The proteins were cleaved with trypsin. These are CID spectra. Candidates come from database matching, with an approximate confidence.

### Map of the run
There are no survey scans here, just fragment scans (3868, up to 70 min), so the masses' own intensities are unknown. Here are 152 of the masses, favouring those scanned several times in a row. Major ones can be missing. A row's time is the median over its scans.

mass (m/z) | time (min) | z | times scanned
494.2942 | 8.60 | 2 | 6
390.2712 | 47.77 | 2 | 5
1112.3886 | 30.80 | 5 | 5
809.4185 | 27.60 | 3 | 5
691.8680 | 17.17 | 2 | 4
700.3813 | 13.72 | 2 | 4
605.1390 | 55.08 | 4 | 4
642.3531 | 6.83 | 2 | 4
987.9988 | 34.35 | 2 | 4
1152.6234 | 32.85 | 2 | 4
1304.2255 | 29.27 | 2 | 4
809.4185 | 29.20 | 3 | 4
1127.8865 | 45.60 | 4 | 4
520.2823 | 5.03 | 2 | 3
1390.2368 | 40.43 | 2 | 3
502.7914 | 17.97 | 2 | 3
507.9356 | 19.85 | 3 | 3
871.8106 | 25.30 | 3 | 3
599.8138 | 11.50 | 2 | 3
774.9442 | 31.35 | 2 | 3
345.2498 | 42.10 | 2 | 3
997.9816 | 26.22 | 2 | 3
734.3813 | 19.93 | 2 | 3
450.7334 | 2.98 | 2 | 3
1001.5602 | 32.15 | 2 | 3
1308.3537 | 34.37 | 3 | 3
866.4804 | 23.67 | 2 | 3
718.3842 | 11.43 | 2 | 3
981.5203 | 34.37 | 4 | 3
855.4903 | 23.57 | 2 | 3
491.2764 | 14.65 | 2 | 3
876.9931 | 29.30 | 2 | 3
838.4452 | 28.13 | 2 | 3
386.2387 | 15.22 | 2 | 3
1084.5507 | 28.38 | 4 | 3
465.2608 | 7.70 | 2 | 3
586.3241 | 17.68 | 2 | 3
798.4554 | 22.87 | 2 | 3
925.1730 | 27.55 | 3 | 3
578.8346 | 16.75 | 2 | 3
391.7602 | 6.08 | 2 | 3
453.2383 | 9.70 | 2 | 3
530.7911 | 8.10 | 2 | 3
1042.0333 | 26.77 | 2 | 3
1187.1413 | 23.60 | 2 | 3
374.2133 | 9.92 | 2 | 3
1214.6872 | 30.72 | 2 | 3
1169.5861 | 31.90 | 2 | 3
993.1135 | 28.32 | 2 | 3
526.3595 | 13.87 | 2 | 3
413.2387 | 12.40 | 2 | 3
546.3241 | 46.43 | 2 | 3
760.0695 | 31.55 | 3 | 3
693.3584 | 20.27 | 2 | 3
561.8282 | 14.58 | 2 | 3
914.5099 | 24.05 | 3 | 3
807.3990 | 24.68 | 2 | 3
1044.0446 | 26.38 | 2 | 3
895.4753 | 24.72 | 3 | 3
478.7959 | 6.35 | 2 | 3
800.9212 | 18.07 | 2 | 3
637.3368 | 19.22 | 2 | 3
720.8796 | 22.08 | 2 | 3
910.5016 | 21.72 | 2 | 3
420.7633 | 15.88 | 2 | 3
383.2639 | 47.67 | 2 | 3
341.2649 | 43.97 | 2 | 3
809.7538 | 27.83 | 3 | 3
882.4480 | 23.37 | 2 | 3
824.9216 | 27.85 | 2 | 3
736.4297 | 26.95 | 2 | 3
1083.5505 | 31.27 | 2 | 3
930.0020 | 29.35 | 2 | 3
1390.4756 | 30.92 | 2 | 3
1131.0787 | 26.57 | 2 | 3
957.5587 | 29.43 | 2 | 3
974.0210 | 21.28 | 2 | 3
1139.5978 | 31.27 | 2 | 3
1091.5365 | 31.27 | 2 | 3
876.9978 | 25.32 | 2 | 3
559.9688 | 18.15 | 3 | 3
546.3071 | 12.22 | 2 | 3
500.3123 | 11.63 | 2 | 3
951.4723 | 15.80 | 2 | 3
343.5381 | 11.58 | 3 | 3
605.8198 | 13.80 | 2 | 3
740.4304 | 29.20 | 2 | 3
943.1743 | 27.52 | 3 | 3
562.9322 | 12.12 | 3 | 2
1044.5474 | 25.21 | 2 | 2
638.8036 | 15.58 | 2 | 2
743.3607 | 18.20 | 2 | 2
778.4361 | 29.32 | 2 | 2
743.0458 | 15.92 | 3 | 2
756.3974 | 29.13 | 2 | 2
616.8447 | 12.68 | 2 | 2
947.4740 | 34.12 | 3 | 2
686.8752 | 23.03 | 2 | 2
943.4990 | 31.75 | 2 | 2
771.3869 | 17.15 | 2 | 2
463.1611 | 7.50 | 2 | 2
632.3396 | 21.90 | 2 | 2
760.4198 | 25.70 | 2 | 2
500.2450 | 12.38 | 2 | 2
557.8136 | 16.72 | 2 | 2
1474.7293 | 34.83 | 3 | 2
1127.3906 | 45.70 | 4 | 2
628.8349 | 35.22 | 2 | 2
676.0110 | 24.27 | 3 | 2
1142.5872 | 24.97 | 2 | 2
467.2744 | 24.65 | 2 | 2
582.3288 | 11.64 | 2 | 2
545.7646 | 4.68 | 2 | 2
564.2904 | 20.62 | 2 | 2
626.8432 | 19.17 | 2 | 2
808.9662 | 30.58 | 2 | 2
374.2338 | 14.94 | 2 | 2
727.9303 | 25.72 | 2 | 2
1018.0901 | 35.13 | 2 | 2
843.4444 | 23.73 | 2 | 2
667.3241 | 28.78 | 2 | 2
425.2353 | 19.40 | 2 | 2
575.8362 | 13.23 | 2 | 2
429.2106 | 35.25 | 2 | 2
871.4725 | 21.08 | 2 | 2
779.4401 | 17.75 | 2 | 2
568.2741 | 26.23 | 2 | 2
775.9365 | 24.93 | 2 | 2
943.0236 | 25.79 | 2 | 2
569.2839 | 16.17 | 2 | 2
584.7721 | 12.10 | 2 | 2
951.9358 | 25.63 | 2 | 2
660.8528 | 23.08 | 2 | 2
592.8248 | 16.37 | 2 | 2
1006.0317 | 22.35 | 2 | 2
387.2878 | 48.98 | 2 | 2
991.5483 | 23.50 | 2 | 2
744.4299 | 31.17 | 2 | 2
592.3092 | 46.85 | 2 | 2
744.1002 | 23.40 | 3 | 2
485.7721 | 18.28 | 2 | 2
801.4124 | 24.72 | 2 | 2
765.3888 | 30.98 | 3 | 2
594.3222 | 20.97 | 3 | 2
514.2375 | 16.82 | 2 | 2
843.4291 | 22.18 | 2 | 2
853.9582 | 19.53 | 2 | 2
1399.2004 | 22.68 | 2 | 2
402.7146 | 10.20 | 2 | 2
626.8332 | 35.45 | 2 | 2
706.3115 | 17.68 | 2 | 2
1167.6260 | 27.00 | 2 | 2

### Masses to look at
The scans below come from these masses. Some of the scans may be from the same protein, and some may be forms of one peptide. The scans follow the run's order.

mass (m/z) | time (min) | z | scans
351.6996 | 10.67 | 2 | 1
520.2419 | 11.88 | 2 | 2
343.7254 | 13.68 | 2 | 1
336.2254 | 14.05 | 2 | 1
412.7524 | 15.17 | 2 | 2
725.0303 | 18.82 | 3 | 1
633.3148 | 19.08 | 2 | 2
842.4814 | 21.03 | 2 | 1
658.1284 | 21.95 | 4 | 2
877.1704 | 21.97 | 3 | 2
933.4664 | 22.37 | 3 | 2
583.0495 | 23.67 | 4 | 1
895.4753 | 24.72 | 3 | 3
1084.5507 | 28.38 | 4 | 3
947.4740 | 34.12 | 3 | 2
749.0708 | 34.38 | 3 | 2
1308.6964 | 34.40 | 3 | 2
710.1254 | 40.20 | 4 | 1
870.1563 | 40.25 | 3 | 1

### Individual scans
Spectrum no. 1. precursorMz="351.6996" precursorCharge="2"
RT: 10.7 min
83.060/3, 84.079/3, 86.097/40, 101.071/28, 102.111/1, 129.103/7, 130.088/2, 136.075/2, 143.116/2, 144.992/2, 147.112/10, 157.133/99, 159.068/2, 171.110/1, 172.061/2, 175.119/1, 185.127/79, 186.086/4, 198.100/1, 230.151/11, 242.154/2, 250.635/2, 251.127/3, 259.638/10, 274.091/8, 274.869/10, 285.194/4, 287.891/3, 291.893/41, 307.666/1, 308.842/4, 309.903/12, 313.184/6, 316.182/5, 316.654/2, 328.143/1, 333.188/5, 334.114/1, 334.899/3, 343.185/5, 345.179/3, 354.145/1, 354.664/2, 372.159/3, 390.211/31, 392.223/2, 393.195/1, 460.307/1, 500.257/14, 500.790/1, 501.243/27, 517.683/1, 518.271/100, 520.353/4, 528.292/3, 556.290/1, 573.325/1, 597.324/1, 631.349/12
Peptide call: ALGAGSAR
Certainty: 0.55
Other candidates: ALQGSAR (0.05)
Another sequence also explains some of the peaks.
Annotated peaks for the leading candidate:
86.097,L/I immonium
157.133,a2
175.119,y1
185.127,b2
186.086,int GAG
242.154,b3
250.635,y6-H2O^2+
251.127,y6-NH3^2+
259.638,y6^2+
285.194,a4
307.666,y7-NH3^2+
313.184,b4
316.182,y7^2+
333.188,y3
343.185,p-NH3^2+
390.211,y4
500.257,y6-H2O
501.243,y6-NH3
518.271,y6
631.349,y7

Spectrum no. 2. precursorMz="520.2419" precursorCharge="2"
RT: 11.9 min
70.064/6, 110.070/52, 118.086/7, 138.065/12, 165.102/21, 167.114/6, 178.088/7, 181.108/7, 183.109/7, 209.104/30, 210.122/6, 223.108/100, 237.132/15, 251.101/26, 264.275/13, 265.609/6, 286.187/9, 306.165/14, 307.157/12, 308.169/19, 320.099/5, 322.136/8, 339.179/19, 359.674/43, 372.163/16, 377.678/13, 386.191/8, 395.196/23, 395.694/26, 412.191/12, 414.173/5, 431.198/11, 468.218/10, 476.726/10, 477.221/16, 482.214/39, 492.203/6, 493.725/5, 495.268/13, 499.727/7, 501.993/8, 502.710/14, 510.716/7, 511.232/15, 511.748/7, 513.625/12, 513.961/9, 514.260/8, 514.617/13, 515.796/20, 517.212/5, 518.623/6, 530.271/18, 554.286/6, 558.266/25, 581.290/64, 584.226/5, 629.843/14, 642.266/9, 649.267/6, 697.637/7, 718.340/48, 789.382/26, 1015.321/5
Peptide call: SYAHVFC(+57.02)R
Certainty: 0.98
Annotated peaks:
110.070,H immonium
181.108,int AH-CO
209.104,int AH
223.108,a2
237.132,int HV
251.101,b2
308.169,int AHV
322.136,b3
359.674,y5^2+
372.163,int YAH
395.196,y6^2+
468.218,y7-NH3^2+
476.726,y7^2+
482.214,y3
511.232,p-H2O^2+
530.271,a5
558.266,b5
581.290,y4
718.340,y5
789.382,y6

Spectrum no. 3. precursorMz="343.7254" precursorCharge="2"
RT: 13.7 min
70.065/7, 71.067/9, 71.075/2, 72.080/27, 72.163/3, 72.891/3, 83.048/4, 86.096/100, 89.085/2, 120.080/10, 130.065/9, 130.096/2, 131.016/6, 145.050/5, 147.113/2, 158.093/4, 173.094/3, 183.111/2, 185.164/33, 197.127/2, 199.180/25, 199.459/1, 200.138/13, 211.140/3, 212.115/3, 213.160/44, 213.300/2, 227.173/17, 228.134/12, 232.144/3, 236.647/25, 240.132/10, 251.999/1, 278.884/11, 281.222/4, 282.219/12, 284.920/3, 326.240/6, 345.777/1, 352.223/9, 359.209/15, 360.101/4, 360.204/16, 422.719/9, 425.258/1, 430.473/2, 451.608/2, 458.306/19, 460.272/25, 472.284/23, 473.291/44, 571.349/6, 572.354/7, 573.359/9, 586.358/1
Peptide call: LLIAGSI
Certainty: 0.15
Other candidates: LLLAGSL (0.15); LLLAGSI (0.15); IILAGSL (0.15)
These differ only by I and L, which have the same mass.
Annotated peaks for the leading candidate:
86.096,L/I immonium
199.180,a2
227.173,b2
460.272,y5
573.359,y6

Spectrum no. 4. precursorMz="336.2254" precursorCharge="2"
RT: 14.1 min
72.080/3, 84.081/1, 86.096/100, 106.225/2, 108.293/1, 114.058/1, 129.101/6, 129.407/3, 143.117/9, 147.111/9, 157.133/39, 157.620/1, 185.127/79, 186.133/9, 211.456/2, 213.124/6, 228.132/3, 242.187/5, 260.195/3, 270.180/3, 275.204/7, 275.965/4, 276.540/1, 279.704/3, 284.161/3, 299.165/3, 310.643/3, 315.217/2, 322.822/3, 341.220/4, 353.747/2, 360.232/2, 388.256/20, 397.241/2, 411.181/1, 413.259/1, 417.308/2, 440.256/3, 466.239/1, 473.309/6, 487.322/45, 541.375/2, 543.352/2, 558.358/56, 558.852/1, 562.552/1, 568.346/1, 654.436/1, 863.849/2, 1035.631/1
Peptide call: IAVGALK
Certainty: 0.99
Annotated peaks:
72.080,V immonium
84.081,K-NH3 immonium
86.096,L/I immonium
129.101,y1-H2O
147.111,y1
157.133,a2
185.127,b2
228.132,int AVG
242.187,y2-H2O
260.195,y2
341.220,b4
388.256,y4
487.322,y5
558.358,y6

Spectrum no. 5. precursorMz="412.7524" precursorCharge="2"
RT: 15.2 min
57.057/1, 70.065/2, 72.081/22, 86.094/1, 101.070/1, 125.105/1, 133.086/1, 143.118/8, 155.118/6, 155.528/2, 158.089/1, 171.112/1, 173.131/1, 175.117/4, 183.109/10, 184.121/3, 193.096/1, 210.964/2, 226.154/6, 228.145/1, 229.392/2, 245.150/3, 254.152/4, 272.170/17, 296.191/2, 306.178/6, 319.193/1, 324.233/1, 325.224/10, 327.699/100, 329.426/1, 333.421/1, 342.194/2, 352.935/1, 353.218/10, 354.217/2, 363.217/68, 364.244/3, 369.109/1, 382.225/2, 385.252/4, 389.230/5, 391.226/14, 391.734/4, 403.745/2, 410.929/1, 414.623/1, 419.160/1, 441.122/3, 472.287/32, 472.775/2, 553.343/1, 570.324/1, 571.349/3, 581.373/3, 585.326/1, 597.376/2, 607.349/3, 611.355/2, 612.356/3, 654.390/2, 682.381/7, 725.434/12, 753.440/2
Peptide call: AAPLSLPR
Certainty: 0.95
Annotated peaks:
70.065,P immonium
86.094,L/I immonium
158.089,y1-NH3
175.117,y1
272.170,y2
325.224,a4
353.218,b4
385.252,y3
403.745,p-H2O^2+
472.287,y4
553.343,b6

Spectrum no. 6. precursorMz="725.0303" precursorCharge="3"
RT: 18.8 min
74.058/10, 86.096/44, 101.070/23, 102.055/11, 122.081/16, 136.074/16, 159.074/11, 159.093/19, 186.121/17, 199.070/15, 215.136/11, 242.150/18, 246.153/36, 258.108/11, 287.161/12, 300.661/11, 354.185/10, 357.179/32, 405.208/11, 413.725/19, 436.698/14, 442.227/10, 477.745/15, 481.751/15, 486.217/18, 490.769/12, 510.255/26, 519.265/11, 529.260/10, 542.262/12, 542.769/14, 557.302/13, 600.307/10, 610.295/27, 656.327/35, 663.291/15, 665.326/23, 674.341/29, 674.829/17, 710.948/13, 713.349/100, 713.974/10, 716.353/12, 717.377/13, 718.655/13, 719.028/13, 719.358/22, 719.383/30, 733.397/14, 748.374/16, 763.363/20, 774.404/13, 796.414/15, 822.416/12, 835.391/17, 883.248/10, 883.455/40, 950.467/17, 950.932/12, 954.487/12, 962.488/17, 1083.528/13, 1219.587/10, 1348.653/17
Peptide call: KSQNVYELQEAGIGGICHAR
Certainty: 0.99
Annotated peaks:
86.096,L/I immonium
101.070,Q immonium
102.055,E immonium
136.074,Y immonium
242.150,int LQ
246.153,y2
258.108,int QE
357.179,y7^2+
405.208,y8-NH3^2+
413.725,y8^2+
442.227,y9^2+
477.745,y10^2+
481.751,b8^2+
486.217,y4
542.262,y11^2+
542.769,y11^2+ isotope
557.302,b5
610.295,b10^2+
656.327,y6
665.326,b12-H2O^2+
674.341,b12^2+
713.349,y7
719.028,p-H2O^3+
719.358,p-NH3^3+
883.455,y9
954.487,y10
962.488,b8
1083.528,y11
1219.587,b10

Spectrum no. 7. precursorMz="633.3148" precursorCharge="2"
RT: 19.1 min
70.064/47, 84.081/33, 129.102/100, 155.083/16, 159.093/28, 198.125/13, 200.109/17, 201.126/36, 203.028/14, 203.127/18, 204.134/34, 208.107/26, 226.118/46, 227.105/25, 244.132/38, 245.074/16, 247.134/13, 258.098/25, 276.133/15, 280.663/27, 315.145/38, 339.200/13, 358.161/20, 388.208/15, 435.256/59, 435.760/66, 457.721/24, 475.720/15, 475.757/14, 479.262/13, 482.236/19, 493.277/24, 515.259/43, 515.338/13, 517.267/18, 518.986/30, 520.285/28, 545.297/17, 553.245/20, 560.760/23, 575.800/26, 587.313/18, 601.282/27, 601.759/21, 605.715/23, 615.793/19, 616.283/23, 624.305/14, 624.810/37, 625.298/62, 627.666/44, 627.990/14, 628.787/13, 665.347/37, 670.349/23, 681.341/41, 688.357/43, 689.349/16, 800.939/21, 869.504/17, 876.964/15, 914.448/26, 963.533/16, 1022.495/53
Peptide call: DKDEIWQFGK
Certainty: 0.99
Annotated peaks:
84.081,K-NH3 immonium
129.102,y1-H2O
159.093,W immonium
204.134,y2
226.118,b2-H2O
227.105,b2-NH3
244.132,b2
358.161,int DEI
479.262,y4
575.800,y9^2+
601.282,b5
624.305,p-H2O^2+
665.347,y5
1022.495,y8

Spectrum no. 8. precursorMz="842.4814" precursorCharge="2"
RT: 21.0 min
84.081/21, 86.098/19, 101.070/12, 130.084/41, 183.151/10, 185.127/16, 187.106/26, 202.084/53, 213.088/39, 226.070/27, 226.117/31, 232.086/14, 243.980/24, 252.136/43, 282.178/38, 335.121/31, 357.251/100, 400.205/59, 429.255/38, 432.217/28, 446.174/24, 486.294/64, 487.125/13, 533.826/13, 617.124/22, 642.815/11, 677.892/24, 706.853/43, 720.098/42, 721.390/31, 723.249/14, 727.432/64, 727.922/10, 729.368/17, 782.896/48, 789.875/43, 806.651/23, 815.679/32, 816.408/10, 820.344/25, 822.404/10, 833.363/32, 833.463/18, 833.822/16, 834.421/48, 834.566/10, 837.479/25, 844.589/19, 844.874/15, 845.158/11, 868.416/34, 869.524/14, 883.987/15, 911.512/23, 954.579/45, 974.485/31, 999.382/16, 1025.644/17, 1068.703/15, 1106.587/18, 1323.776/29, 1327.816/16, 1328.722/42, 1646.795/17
Peptide call: TEVSNKAELLLEPLK
Certainty: 0.90
Annotated peaks:
84.081,K-NH3 immonium
86.098,L/I immonium
130.084,y1-NH3
213.088,b2-H2O
357.251,y3
486.294,y4
677.892,y12^2+
727.432,y13^2+
833.463,p-H2O^2+
954.579,y8
1025.644,y9

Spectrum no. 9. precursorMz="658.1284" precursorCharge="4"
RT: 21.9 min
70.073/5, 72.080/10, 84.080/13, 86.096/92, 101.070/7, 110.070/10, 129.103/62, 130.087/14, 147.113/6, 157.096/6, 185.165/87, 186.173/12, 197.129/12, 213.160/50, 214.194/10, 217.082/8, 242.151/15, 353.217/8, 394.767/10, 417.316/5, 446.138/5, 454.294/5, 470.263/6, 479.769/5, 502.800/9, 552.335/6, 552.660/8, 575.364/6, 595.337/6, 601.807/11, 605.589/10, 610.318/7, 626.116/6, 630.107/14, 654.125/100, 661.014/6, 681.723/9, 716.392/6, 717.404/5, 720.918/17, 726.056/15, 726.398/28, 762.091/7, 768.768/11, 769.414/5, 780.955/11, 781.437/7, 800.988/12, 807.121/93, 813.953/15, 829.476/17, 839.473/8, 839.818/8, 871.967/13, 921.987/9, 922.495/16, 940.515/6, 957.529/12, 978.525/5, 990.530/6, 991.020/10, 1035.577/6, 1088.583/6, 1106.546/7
Peptide call: IVLKPVHTDADIEKIQLEIQAGAK
Certainty: 0.99
Annotated peaks:
72.080,V immonium
84.080,K-NH3 immonium
86.096,L/I immonium
101.070,Q immonium
110.070,H immonium
129.103,y1-H2O
130.087,y1-NH3
147.113,y1
185.165,a2
197.129,int PV
213.160,b2
217.082,int TD
242.151,int IQ
470.263,y9-H2O^2+
595.337,b11^2+
681.723,b18^3+
716.392,y7
720.918,y13^2+
726.056,y20^3+
762.091,b20^3+
768.768,y21^3+
813.953,y15^2+
829.476,y8
839.473,y23^3+
921.987,y17^2+
922.495,y17^2+ isotope
940.515,y9-NH3
957.529,y9
990.530,y18^2+
1088.583,y20^2+

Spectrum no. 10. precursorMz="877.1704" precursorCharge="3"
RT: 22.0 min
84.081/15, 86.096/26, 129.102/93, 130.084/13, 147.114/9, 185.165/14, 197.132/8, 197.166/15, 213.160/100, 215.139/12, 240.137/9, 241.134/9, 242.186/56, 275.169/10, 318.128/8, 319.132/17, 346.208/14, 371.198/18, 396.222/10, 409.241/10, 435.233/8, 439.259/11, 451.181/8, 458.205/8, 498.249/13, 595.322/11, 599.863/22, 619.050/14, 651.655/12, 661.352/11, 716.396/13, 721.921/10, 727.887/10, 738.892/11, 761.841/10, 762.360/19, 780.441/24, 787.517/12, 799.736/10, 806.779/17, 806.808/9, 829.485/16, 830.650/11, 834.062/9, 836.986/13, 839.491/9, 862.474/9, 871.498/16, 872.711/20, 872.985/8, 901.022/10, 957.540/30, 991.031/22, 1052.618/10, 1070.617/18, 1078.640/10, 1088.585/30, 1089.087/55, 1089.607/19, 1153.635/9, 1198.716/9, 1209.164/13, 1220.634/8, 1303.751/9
The same neutral mass as scan 9, at another charge and at about the same time. Recurring here: that scan's b2, b11^2+, y1, y7, y8, y9 and y20^2+.
Peptide call: IVLKPVHTDADIEKIQLEIQAGAK
Certainty: 0.99
Annotated peaks:
84.081,K-NH3 immonium
86.096,L/I immonium
129.102,y1-H2O
130.084,y1-NH3
147.114,y1
185.165,a2
213.160,b2
242.186,int LK
275.169,y3
346.208,y4
435.233,int PVHT
595.322,b11^2+
599.863,y11^2+
716.396,y7
780.441,b14^2+
787.517,b7
829.485,y8
836.986,b15^2+
862.474,y16-H2O^2+
871.498,p-NH3^3+
901.022,b16^2+
957.540,y9
1052.618,y10-H2O
1070.617,y10
1078.640,b19^2+
1088.585,y20^2+
1089.087,y20^2+ isotope
1198.716,y11
1209.164,y22^2+

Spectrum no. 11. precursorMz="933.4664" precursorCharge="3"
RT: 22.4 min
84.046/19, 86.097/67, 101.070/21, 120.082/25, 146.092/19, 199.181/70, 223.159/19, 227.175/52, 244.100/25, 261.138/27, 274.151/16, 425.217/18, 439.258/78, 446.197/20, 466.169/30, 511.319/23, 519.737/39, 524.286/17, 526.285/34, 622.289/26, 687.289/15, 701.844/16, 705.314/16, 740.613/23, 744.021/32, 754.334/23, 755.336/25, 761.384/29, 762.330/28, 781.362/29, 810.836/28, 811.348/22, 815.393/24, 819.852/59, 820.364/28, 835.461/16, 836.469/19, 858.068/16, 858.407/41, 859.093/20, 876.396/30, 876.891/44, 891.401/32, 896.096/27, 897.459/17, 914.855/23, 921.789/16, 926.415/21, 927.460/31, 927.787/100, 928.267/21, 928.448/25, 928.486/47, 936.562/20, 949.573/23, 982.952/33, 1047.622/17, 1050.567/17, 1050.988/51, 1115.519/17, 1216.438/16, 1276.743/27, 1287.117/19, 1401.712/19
Peptide call: IIETLQHIVLN(+0.98)NQQDFHDDVSYR
Certainty: 0.80
Other candidates: IIETLQHIVLNN(+0.98)QQDFHDDVSYR (0.15)
The doubt is over which residue is modified.
Annotated peaks for the leading candidate:
86.097,L/I immonium
101.070,Q immonium
120.082,F immonium
199.181,a2
227.175,b2
425.217,y3
439.258,b4-H2O
446.197,y7^2+
519.737,y8^2+
524.286,y4
622.289,y5-NH3
705.314,y11^2+
754.334,y6
762.330,y12^2+
810.836,y13-H2O^2+
819.852,y13^2+
835.461,b7
876.396,y14^2+
876.891,y14^2+ isotope
891.401,y7
927.460,p-H2O^3+
927.787,p-NH3^3+
1047.622,b9
1050.988,y17^2+

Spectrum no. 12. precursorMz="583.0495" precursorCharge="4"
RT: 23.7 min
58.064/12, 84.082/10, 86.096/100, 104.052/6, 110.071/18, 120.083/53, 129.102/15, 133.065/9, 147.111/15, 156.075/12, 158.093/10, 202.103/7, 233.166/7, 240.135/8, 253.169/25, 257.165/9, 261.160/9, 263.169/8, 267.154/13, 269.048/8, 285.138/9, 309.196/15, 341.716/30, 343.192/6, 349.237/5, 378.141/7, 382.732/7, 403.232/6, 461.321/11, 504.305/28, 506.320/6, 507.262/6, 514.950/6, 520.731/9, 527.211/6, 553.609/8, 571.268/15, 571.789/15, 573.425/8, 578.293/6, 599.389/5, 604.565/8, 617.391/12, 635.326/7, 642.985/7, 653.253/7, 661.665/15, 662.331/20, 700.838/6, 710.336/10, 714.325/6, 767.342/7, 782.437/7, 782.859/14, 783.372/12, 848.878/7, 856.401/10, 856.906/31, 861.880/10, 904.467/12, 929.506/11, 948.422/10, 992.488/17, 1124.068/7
Peptide call: IRPHIFFDDQMFHIQGAQK as its M+1 isotope
Certainty: 0.90
Annotated peaks:
84.082,K-NH3 immonium
86.096,L/I immonium
104.052,M immonium
110.071,H immonium
120.083,F immonium
129.102,y1-H2O
147.111,y1
233.166,int IF-CO
253.169,b2-NH3
261.160,int IF
285.138,int FH
309.196,b5^2+
349.237,b3-H2O
382.732,b6^2+
403.232,y4
504.305,b4
571.268,y14^3+
578.293,p-H2O^4+
599.389,b5-H2O
617.391,b5
635.326,b10^2+
661.665,b16^3+
700.838,b11^2+
782.859,y13^2+
856.401,y14^2+
856.906,y14^2+ isotope

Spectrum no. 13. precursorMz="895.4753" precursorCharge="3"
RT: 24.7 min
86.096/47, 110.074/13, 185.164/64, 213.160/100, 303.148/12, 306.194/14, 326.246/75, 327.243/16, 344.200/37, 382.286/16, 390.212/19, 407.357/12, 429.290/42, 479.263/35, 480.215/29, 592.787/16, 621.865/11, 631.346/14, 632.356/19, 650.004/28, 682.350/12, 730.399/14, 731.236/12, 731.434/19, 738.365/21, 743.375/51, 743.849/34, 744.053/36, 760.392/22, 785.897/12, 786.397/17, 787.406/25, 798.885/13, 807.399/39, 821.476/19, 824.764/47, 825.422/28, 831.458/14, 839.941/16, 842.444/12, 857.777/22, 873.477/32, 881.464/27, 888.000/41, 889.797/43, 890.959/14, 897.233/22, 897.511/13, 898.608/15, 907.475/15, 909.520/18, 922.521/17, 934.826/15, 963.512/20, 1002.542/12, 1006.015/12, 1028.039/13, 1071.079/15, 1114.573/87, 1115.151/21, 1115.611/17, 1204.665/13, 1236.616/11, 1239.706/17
Peptide call: IVLMPVHTDADIDKIQLEIQAGSR plus a sodium ion in place of a proton (+21.982 Da), site not determined
Certainty: 0.40
Annotated peaks:
86.096,L/I immonium
110.074,H immonium
185.164,a2
213.160,b2
326.246,b3
344.200,int VLM
390.212,y4
621.865,y11^2+
631.346,y6
743.375,y7-NH3
760.392,y7
785.897,b14^2+
786.397,b14^2+ isotope
839.941,y15^2+
842.444,b15^2+
857.777,y23^3+
873.477,y8
889.797,p-NH3^3+
1114.573,y20^2+
1236.616,y22^2+

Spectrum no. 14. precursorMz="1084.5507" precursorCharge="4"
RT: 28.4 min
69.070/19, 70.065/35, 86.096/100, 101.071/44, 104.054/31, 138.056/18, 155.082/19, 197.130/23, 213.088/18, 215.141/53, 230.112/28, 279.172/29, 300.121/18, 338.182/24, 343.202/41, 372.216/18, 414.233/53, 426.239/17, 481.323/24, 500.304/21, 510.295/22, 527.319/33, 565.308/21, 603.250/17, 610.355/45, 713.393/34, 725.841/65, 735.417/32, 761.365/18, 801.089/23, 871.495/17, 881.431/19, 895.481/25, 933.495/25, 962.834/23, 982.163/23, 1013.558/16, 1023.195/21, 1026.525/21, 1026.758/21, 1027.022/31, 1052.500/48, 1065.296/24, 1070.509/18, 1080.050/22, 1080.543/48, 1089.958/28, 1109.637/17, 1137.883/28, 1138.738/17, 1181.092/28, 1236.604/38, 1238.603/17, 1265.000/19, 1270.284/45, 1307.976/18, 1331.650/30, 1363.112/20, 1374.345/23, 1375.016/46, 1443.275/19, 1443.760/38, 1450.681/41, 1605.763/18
Peptide call: LTQALTGQLSIPIKFEYSNGHVGNLMAPDSVSDDGLNIYR as its M+1 isotope
Certainty: 0.55
Other candidates: LTQALTGQLSIPIKFEYSN(+0.98)GHVGNLMAPDSVSDDGLNIYR (0.25); LTQALTGQLSIPIKFEYSNGHVGN(+0.98)LMAPDSVSDDGLNIYR (0.05)
Annotated peaks for the leading candidate:
70.065,P immonium
86.096,L/I immonium
101.071,Q immonium
104.054,M immonium
197.130,b2-H2O
213.088,int PD
215.141,b2
230.112,int TQ
300.121,int PDS
338.182,y2
343.202,b3
414.233,b4
510.295,b5-NH3
527.319,b5
565.308,y4
610.355,b6-H2O
725.841,y13^2+
735.417,y6
761.365,y14^2+
1013.558,b10
1052.500,y9
1080.050,p-NH3^4+
1109.637,b11-NH3
1238.603,y11
1450.681,y13

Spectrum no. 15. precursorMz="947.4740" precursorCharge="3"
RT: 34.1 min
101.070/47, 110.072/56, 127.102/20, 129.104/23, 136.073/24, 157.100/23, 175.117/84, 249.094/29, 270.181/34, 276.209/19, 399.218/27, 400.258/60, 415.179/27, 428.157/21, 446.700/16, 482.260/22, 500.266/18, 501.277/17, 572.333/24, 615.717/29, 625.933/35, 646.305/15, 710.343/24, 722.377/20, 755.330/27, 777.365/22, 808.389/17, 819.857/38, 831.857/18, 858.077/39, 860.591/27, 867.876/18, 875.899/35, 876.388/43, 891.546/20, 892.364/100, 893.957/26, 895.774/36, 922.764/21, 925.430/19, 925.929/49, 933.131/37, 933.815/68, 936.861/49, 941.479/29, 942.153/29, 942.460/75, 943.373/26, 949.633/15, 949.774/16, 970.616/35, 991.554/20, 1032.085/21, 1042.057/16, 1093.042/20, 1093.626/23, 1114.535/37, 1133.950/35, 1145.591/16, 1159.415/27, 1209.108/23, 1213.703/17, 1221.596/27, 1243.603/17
Peptide call: (+43.01)-IIETLQHIVLNNQQDFHDDVSYR
Certainty: 0.40
Annotated peaks:
101.070,Q immonium
110.072,H immonium
129.104,a1
136.073,Y immonium
157.100,b1
175.117,y1
270.181,b2
399.218,b3
482.260,b4-H2O
500.266,b4
875.899,y14^2+
925.430,y15^2+
941.479,p-H2O^3+
991.554,b8
1093.042,b18-NH3^2+
1114.535,y18^2+
1221.596,y20^2+
1243.603,b21-NH3^2+

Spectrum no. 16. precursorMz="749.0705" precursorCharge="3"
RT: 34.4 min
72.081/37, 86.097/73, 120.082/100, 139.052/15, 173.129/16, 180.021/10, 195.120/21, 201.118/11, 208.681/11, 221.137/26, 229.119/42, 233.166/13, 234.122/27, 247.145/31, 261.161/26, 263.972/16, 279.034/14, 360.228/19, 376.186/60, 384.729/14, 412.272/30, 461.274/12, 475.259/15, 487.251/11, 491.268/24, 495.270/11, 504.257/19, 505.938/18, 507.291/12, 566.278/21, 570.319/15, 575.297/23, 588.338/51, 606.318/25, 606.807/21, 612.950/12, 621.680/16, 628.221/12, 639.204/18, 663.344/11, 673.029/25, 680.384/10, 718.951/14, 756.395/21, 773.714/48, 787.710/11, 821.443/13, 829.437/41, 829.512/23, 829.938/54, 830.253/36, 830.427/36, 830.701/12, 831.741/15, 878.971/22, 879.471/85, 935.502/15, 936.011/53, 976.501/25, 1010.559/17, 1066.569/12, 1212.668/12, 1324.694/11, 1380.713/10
Peptide call: LDFLVFSVIADSHILAPEMK
Certainty: 0.90
Annotated peaks:
72.081,V immonium
86.097,L/I immonium
120.082,F immonium
229.119,b2
360.228,int FLV
376.186,b3
475.259,int DFLV
504.257,y4
570.319,b5-H2O
575.297,y5
588.338,b5
606.318,y11^2+
829.437,y15^2+
829.938,y15^2+ isotope
878.971,y16^2+
935.502,y17^2+
1066.569,y19^2+
1324.694,y12

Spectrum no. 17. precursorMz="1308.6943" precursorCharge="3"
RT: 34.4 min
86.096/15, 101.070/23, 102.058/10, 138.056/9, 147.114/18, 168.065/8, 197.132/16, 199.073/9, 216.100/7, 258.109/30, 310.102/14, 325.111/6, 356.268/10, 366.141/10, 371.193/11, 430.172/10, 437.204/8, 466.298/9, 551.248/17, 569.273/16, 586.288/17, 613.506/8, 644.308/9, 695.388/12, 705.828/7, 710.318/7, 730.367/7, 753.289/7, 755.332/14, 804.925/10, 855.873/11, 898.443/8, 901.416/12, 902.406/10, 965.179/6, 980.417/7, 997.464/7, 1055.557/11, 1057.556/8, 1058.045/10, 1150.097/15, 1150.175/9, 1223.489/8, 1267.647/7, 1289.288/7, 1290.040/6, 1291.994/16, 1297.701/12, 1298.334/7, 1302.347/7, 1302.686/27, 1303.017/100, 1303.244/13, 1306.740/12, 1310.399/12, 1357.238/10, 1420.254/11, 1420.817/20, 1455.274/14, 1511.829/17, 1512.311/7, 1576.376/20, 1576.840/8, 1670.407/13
Peptide call: QELTNWEIAQTVLVALHSSSPTQEVMEEATLIVKK as its M+1 isotope
Certainty: 0.70
Other candidates: QELTNWEIAQTVLVALHSSSPTQ(+0.98)EVMEEATLIVKK (0.10)
The extra dalton could be deamidation or an isotope peak.
Annotated peaks for the leading candidate:
86.096,L/I immonium
101.070,a1
147.114,y1
258.109,b2
356.268,y3-H2O
371.193,b3
430.172,int NWE
586.288,b5
695.388,y12^2+
755.332,b6-NH3
901.416,b7
997.464,b8-NH3
1057.556,y19^2+
1267.647,b23^2+
1302.347,p-H2O^3+
1302.686,p-NH3^3+
1303.017,p-NH3^3+ isotope
1455.274,y27^2+
1511.829,y28^2+
1576.376,y29^2+

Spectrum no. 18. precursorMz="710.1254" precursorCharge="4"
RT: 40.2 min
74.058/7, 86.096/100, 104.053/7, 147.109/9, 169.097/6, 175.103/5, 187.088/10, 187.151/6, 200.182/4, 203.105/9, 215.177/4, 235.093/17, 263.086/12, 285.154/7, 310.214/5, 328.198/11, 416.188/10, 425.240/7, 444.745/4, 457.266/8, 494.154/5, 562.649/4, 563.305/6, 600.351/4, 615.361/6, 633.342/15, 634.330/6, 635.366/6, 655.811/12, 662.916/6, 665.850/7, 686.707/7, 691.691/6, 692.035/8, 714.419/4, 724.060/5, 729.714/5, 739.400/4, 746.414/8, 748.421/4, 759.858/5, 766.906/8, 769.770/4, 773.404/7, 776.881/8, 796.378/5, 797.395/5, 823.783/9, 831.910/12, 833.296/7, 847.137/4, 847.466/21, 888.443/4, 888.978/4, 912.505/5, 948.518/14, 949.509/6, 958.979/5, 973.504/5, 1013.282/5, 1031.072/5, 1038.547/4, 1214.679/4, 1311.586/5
Peptide call: MMAC(+57.02)AVIFETRPALALITTIANVAMK as its M+1 isotope
Certainty: 0.30
Annotated peaks:
74.058,T immonium
86.096,L/I immonium
104.053,M immonium
169.097,int PA
235.093,a2
263.086,b2
285.154,int ANV
494.154,b4
633.342,y6
655.811,b11^2+
746.414,y7
796.378,b14^2+
831.910,b15^2+
847.466,y8
888.443,b16^2+
948.518,y9

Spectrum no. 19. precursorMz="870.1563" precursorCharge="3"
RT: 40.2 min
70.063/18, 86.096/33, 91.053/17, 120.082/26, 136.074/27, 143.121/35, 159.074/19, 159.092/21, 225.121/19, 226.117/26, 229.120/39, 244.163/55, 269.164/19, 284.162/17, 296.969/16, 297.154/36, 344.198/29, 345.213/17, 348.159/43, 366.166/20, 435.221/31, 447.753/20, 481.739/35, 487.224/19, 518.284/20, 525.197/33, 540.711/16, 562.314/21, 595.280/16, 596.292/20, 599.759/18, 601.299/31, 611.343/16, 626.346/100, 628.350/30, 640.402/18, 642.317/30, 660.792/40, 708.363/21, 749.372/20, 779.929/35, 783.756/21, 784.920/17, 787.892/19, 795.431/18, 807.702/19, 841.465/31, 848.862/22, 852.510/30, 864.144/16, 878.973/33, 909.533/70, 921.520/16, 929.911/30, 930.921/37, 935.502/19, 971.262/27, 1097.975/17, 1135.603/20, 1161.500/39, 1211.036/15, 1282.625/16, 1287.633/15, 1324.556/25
Peptide call: TGNVNPLVVDLVTYTLGLLPSPTPK
Certainty: 0.90
Annotated peaks:
70.063,P immonium
86.096,L/I immonium
136.074,Y immonium
159.074,b2
244.163,y2
345.213,y3
366.166,int TYT
435.221,int YTLG
626.346,y6
795.431,b8
852.510,y8
864.144,p-H2O^3+
909.533,y9

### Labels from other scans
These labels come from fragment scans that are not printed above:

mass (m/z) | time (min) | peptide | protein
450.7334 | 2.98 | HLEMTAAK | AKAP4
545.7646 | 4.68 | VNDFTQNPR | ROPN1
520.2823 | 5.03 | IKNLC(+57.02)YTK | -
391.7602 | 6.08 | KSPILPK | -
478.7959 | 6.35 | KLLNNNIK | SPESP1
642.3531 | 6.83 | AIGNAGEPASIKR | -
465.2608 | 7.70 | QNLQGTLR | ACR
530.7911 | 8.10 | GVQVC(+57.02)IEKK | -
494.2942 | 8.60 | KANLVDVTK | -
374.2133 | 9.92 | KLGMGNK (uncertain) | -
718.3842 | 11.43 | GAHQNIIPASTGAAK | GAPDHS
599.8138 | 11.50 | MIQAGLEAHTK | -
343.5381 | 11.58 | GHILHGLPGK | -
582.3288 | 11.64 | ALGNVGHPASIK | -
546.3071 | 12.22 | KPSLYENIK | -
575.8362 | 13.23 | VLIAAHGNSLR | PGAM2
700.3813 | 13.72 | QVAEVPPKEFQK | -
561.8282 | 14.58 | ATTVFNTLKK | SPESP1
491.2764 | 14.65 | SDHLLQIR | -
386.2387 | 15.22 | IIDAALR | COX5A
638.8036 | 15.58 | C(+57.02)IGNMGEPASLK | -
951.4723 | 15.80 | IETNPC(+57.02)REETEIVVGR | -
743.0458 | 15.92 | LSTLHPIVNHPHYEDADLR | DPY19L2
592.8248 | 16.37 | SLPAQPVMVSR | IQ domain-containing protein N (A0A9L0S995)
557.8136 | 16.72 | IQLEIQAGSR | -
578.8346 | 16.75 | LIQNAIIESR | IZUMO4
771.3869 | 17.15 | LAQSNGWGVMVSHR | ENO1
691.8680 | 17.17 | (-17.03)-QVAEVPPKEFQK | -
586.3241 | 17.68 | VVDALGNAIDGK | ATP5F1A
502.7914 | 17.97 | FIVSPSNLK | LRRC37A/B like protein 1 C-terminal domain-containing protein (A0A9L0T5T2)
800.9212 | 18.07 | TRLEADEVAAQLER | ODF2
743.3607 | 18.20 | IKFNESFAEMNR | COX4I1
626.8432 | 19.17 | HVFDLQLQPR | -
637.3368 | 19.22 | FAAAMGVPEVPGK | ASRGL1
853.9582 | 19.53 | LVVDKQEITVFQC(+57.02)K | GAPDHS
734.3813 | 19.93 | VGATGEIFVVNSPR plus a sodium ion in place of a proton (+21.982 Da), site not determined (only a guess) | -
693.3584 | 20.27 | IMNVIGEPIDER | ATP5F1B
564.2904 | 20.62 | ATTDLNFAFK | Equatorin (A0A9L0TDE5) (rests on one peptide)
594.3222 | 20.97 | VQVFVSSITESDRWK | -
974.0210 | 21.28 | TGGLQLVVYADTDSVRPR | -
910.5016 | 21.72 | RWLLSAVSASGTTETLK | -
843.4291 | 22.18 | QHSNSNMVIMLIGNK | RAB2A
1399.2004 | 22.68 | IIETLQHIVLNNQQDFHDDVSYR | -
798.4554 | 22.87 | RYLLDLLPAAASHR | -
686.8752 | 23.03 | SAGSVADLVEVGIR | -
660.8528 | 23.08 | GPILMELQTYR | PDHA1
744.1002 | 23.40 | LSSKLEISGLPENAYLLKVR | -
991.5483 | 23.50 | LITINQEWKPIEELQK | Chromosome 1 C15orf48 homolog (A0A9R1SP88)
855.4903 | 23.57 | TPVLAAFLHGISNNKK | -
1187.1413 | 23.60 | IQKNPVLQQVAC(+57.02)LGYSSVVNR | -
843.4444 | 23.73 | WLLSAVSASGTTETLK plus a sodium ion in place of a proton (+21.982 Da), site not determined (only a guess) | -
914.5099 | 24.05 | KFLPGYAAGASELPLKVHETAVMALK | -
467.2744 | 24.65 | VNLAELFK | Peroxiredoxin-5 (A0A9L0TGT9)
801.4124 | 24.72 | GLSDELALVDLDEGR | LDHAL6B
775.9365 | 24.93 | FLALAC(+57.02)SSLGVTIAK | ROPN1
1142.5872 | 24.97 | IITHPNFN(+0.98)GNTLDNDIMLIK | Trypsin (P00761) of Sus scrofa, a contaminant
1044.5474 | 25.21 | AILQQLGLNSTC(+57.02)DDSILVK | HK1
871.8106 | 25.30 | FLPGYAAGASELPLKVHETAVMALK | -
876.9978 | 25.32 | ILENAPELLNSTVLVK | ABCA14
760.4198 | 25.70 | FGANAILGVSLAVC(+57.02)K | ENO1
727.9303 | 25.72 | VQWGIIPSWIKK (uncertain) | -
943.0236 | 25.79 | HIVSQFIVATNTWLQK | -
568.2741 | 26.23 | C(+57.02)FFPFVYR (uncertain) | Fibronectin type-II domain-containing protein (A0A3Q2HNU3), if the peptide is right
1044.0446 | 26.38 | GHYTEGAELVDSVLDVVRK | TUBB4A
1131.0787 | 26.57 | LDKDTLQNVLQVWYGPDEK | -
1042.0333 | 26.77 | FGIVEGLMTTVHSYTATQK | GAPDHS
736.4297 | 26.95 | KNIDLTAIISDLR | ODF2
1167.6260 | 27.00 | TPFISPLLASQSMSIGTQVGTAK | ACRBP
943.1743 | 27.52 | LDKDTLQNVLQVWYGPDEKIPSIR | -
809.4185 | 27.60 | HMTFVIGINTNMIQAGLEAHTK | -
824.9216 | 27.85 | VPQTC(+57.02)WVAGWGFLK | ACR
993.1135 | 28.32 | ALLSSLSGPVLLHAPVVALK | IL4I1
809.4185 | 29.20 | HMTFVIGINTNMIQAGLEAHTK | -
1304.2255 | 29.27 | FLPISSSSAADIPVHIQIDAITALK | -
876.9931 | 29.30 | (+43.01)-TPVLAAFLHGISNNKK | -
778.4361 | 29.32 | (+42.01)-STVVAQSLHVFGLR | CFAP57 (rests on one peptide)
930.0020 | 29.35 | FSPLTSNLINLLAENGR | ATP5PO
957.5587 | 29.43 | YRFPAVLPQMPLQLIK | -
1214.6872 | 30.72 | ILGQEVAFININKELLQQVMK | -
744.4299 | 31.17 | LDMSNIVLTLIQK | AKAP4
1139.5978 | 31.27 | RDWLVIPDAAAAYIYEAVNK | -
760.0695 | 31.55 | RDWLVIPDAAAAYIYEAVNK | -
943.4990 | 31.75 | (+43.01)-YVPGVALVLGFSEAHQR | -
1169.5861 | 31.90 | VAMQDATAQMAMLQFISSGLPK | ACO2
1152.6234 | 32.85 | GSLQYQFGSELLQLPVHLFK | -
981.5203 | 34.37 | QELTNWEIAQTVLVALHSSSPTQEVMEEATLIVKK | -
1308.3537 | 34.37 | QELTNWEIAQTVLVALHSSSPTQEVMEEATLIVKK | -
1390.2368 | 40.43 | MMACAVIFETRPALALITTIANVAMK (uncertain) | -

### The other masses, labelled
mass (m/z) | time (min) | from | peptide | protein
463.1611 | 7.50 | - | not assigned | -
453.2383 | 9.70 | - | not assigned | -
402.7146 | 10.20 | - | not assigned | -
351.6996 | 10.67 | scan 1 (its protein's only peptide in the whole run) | ALGAGSAR (uncertain) | PKD1, if the peptide is right (rests on one peptide)
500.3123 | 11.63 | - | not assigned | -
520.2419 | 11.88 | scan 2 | SYAHVFC(+57.02)R | -
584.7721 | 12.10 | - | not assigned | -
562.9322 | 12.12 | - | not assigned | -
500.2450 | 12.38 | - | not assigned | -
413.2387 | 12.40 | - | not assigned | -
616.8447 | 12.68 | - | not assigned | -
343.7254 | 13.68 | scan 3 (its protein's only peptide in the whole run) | LLIAGSI (only a guess) | E2F3, if the peptide is right (rests on one peptide)
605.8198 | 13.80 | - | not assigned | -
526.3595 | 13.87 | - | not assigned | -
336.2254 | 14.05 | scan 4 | IAVGALK | -
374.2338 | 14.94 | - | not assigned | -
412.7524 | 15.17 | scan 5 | AAPLSLPR | -
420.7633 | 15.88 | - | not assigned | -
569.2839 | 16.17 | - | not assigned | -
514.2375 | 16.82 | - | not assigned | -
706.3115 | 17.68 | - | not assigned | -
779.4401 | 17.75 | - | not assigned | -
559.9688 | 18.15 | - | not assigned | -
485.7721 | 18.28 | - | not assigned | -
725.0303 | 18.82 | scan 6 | KSQNVYELQEAGIGGICHAR | -
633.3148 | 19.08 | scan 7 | DKDEIWQFGK | -
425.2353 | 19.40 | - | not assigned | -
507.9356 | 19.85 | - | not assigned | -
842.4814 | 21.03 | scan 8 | TEVSNKAELLLEPLK | -
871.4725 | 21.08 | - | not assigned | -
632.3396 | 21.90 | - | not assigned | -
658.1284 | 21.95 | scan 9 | IVLKPVHTDADIEKIQLEIQAGAK | -
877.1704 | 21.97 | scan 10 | IVLKPVHTDADIEKIQLEIQAGAK | -
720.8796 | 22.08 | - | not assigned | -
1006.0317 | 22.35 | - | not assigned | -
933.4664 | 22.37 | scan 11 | IIETLQHIVLN(+0.98)NQQDFHDDVSYR (site uncertain) | -
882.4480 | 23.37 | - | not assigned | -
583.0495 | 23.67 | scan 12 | IRPHIFFDDQMFHIQGAQK as its M+1 isotope | NT5C1B
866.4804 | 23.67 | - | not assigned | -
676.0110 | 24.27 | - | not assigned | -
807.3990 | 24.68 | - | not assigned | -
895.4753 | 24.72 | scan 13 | IVLMPVHTDADIDKIQLEIQAGSR with a sodium ion in place of a proton (+21.982 Da); the site is not settled (only a guess) | -
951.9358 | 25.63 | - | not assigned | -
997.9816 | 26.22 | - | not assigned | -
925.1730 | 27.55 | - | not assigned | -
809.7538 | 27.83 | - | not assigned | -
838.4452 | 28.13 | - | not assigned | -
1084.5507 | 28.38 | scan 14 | LTQALTGQLSIPIKFEYSNGHVGNLMAPDSVSDDGLNIYR as its M+1 isotope (modification uncertain) | -
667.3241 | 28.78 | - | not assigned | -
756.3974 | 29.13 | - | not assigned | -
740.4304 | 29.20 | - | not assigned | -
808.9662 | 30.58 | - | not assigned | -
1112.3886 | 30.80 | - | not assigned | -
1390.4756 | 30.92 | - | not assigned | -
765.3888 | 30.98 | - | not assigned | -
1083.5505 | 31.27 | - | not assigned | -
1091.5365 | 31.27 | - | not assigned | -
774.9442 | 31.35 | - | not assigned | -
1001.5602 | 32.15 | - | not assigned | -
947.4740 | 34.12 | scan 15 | (+43.01)-IIETLQHIVLNNQQDFHDDVSYR (only a guess) | -
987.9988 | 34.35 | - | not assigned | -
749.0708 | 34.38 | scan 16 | LDFLVFSVIADSHILAPEMK | -
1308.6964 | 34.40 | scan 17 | QELTNWEIAQTVLVALHSSSPTQEVMEEATLIVKK as its M+1 isotope (uncertain) | -
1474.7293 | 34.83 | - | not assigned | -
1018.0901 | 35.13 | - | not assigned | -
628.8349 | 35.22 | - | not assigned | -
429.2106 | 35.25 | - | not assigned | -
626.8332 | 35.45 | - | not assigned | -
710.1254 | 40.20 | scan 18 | MMAC(+57.02)AVIFETRPALALITTIANVAMK as its M+1 isotope (only a guess) | -
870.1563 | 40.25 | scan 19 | TGNVNPLVVDLVTYTLGLLPSPTPK | -
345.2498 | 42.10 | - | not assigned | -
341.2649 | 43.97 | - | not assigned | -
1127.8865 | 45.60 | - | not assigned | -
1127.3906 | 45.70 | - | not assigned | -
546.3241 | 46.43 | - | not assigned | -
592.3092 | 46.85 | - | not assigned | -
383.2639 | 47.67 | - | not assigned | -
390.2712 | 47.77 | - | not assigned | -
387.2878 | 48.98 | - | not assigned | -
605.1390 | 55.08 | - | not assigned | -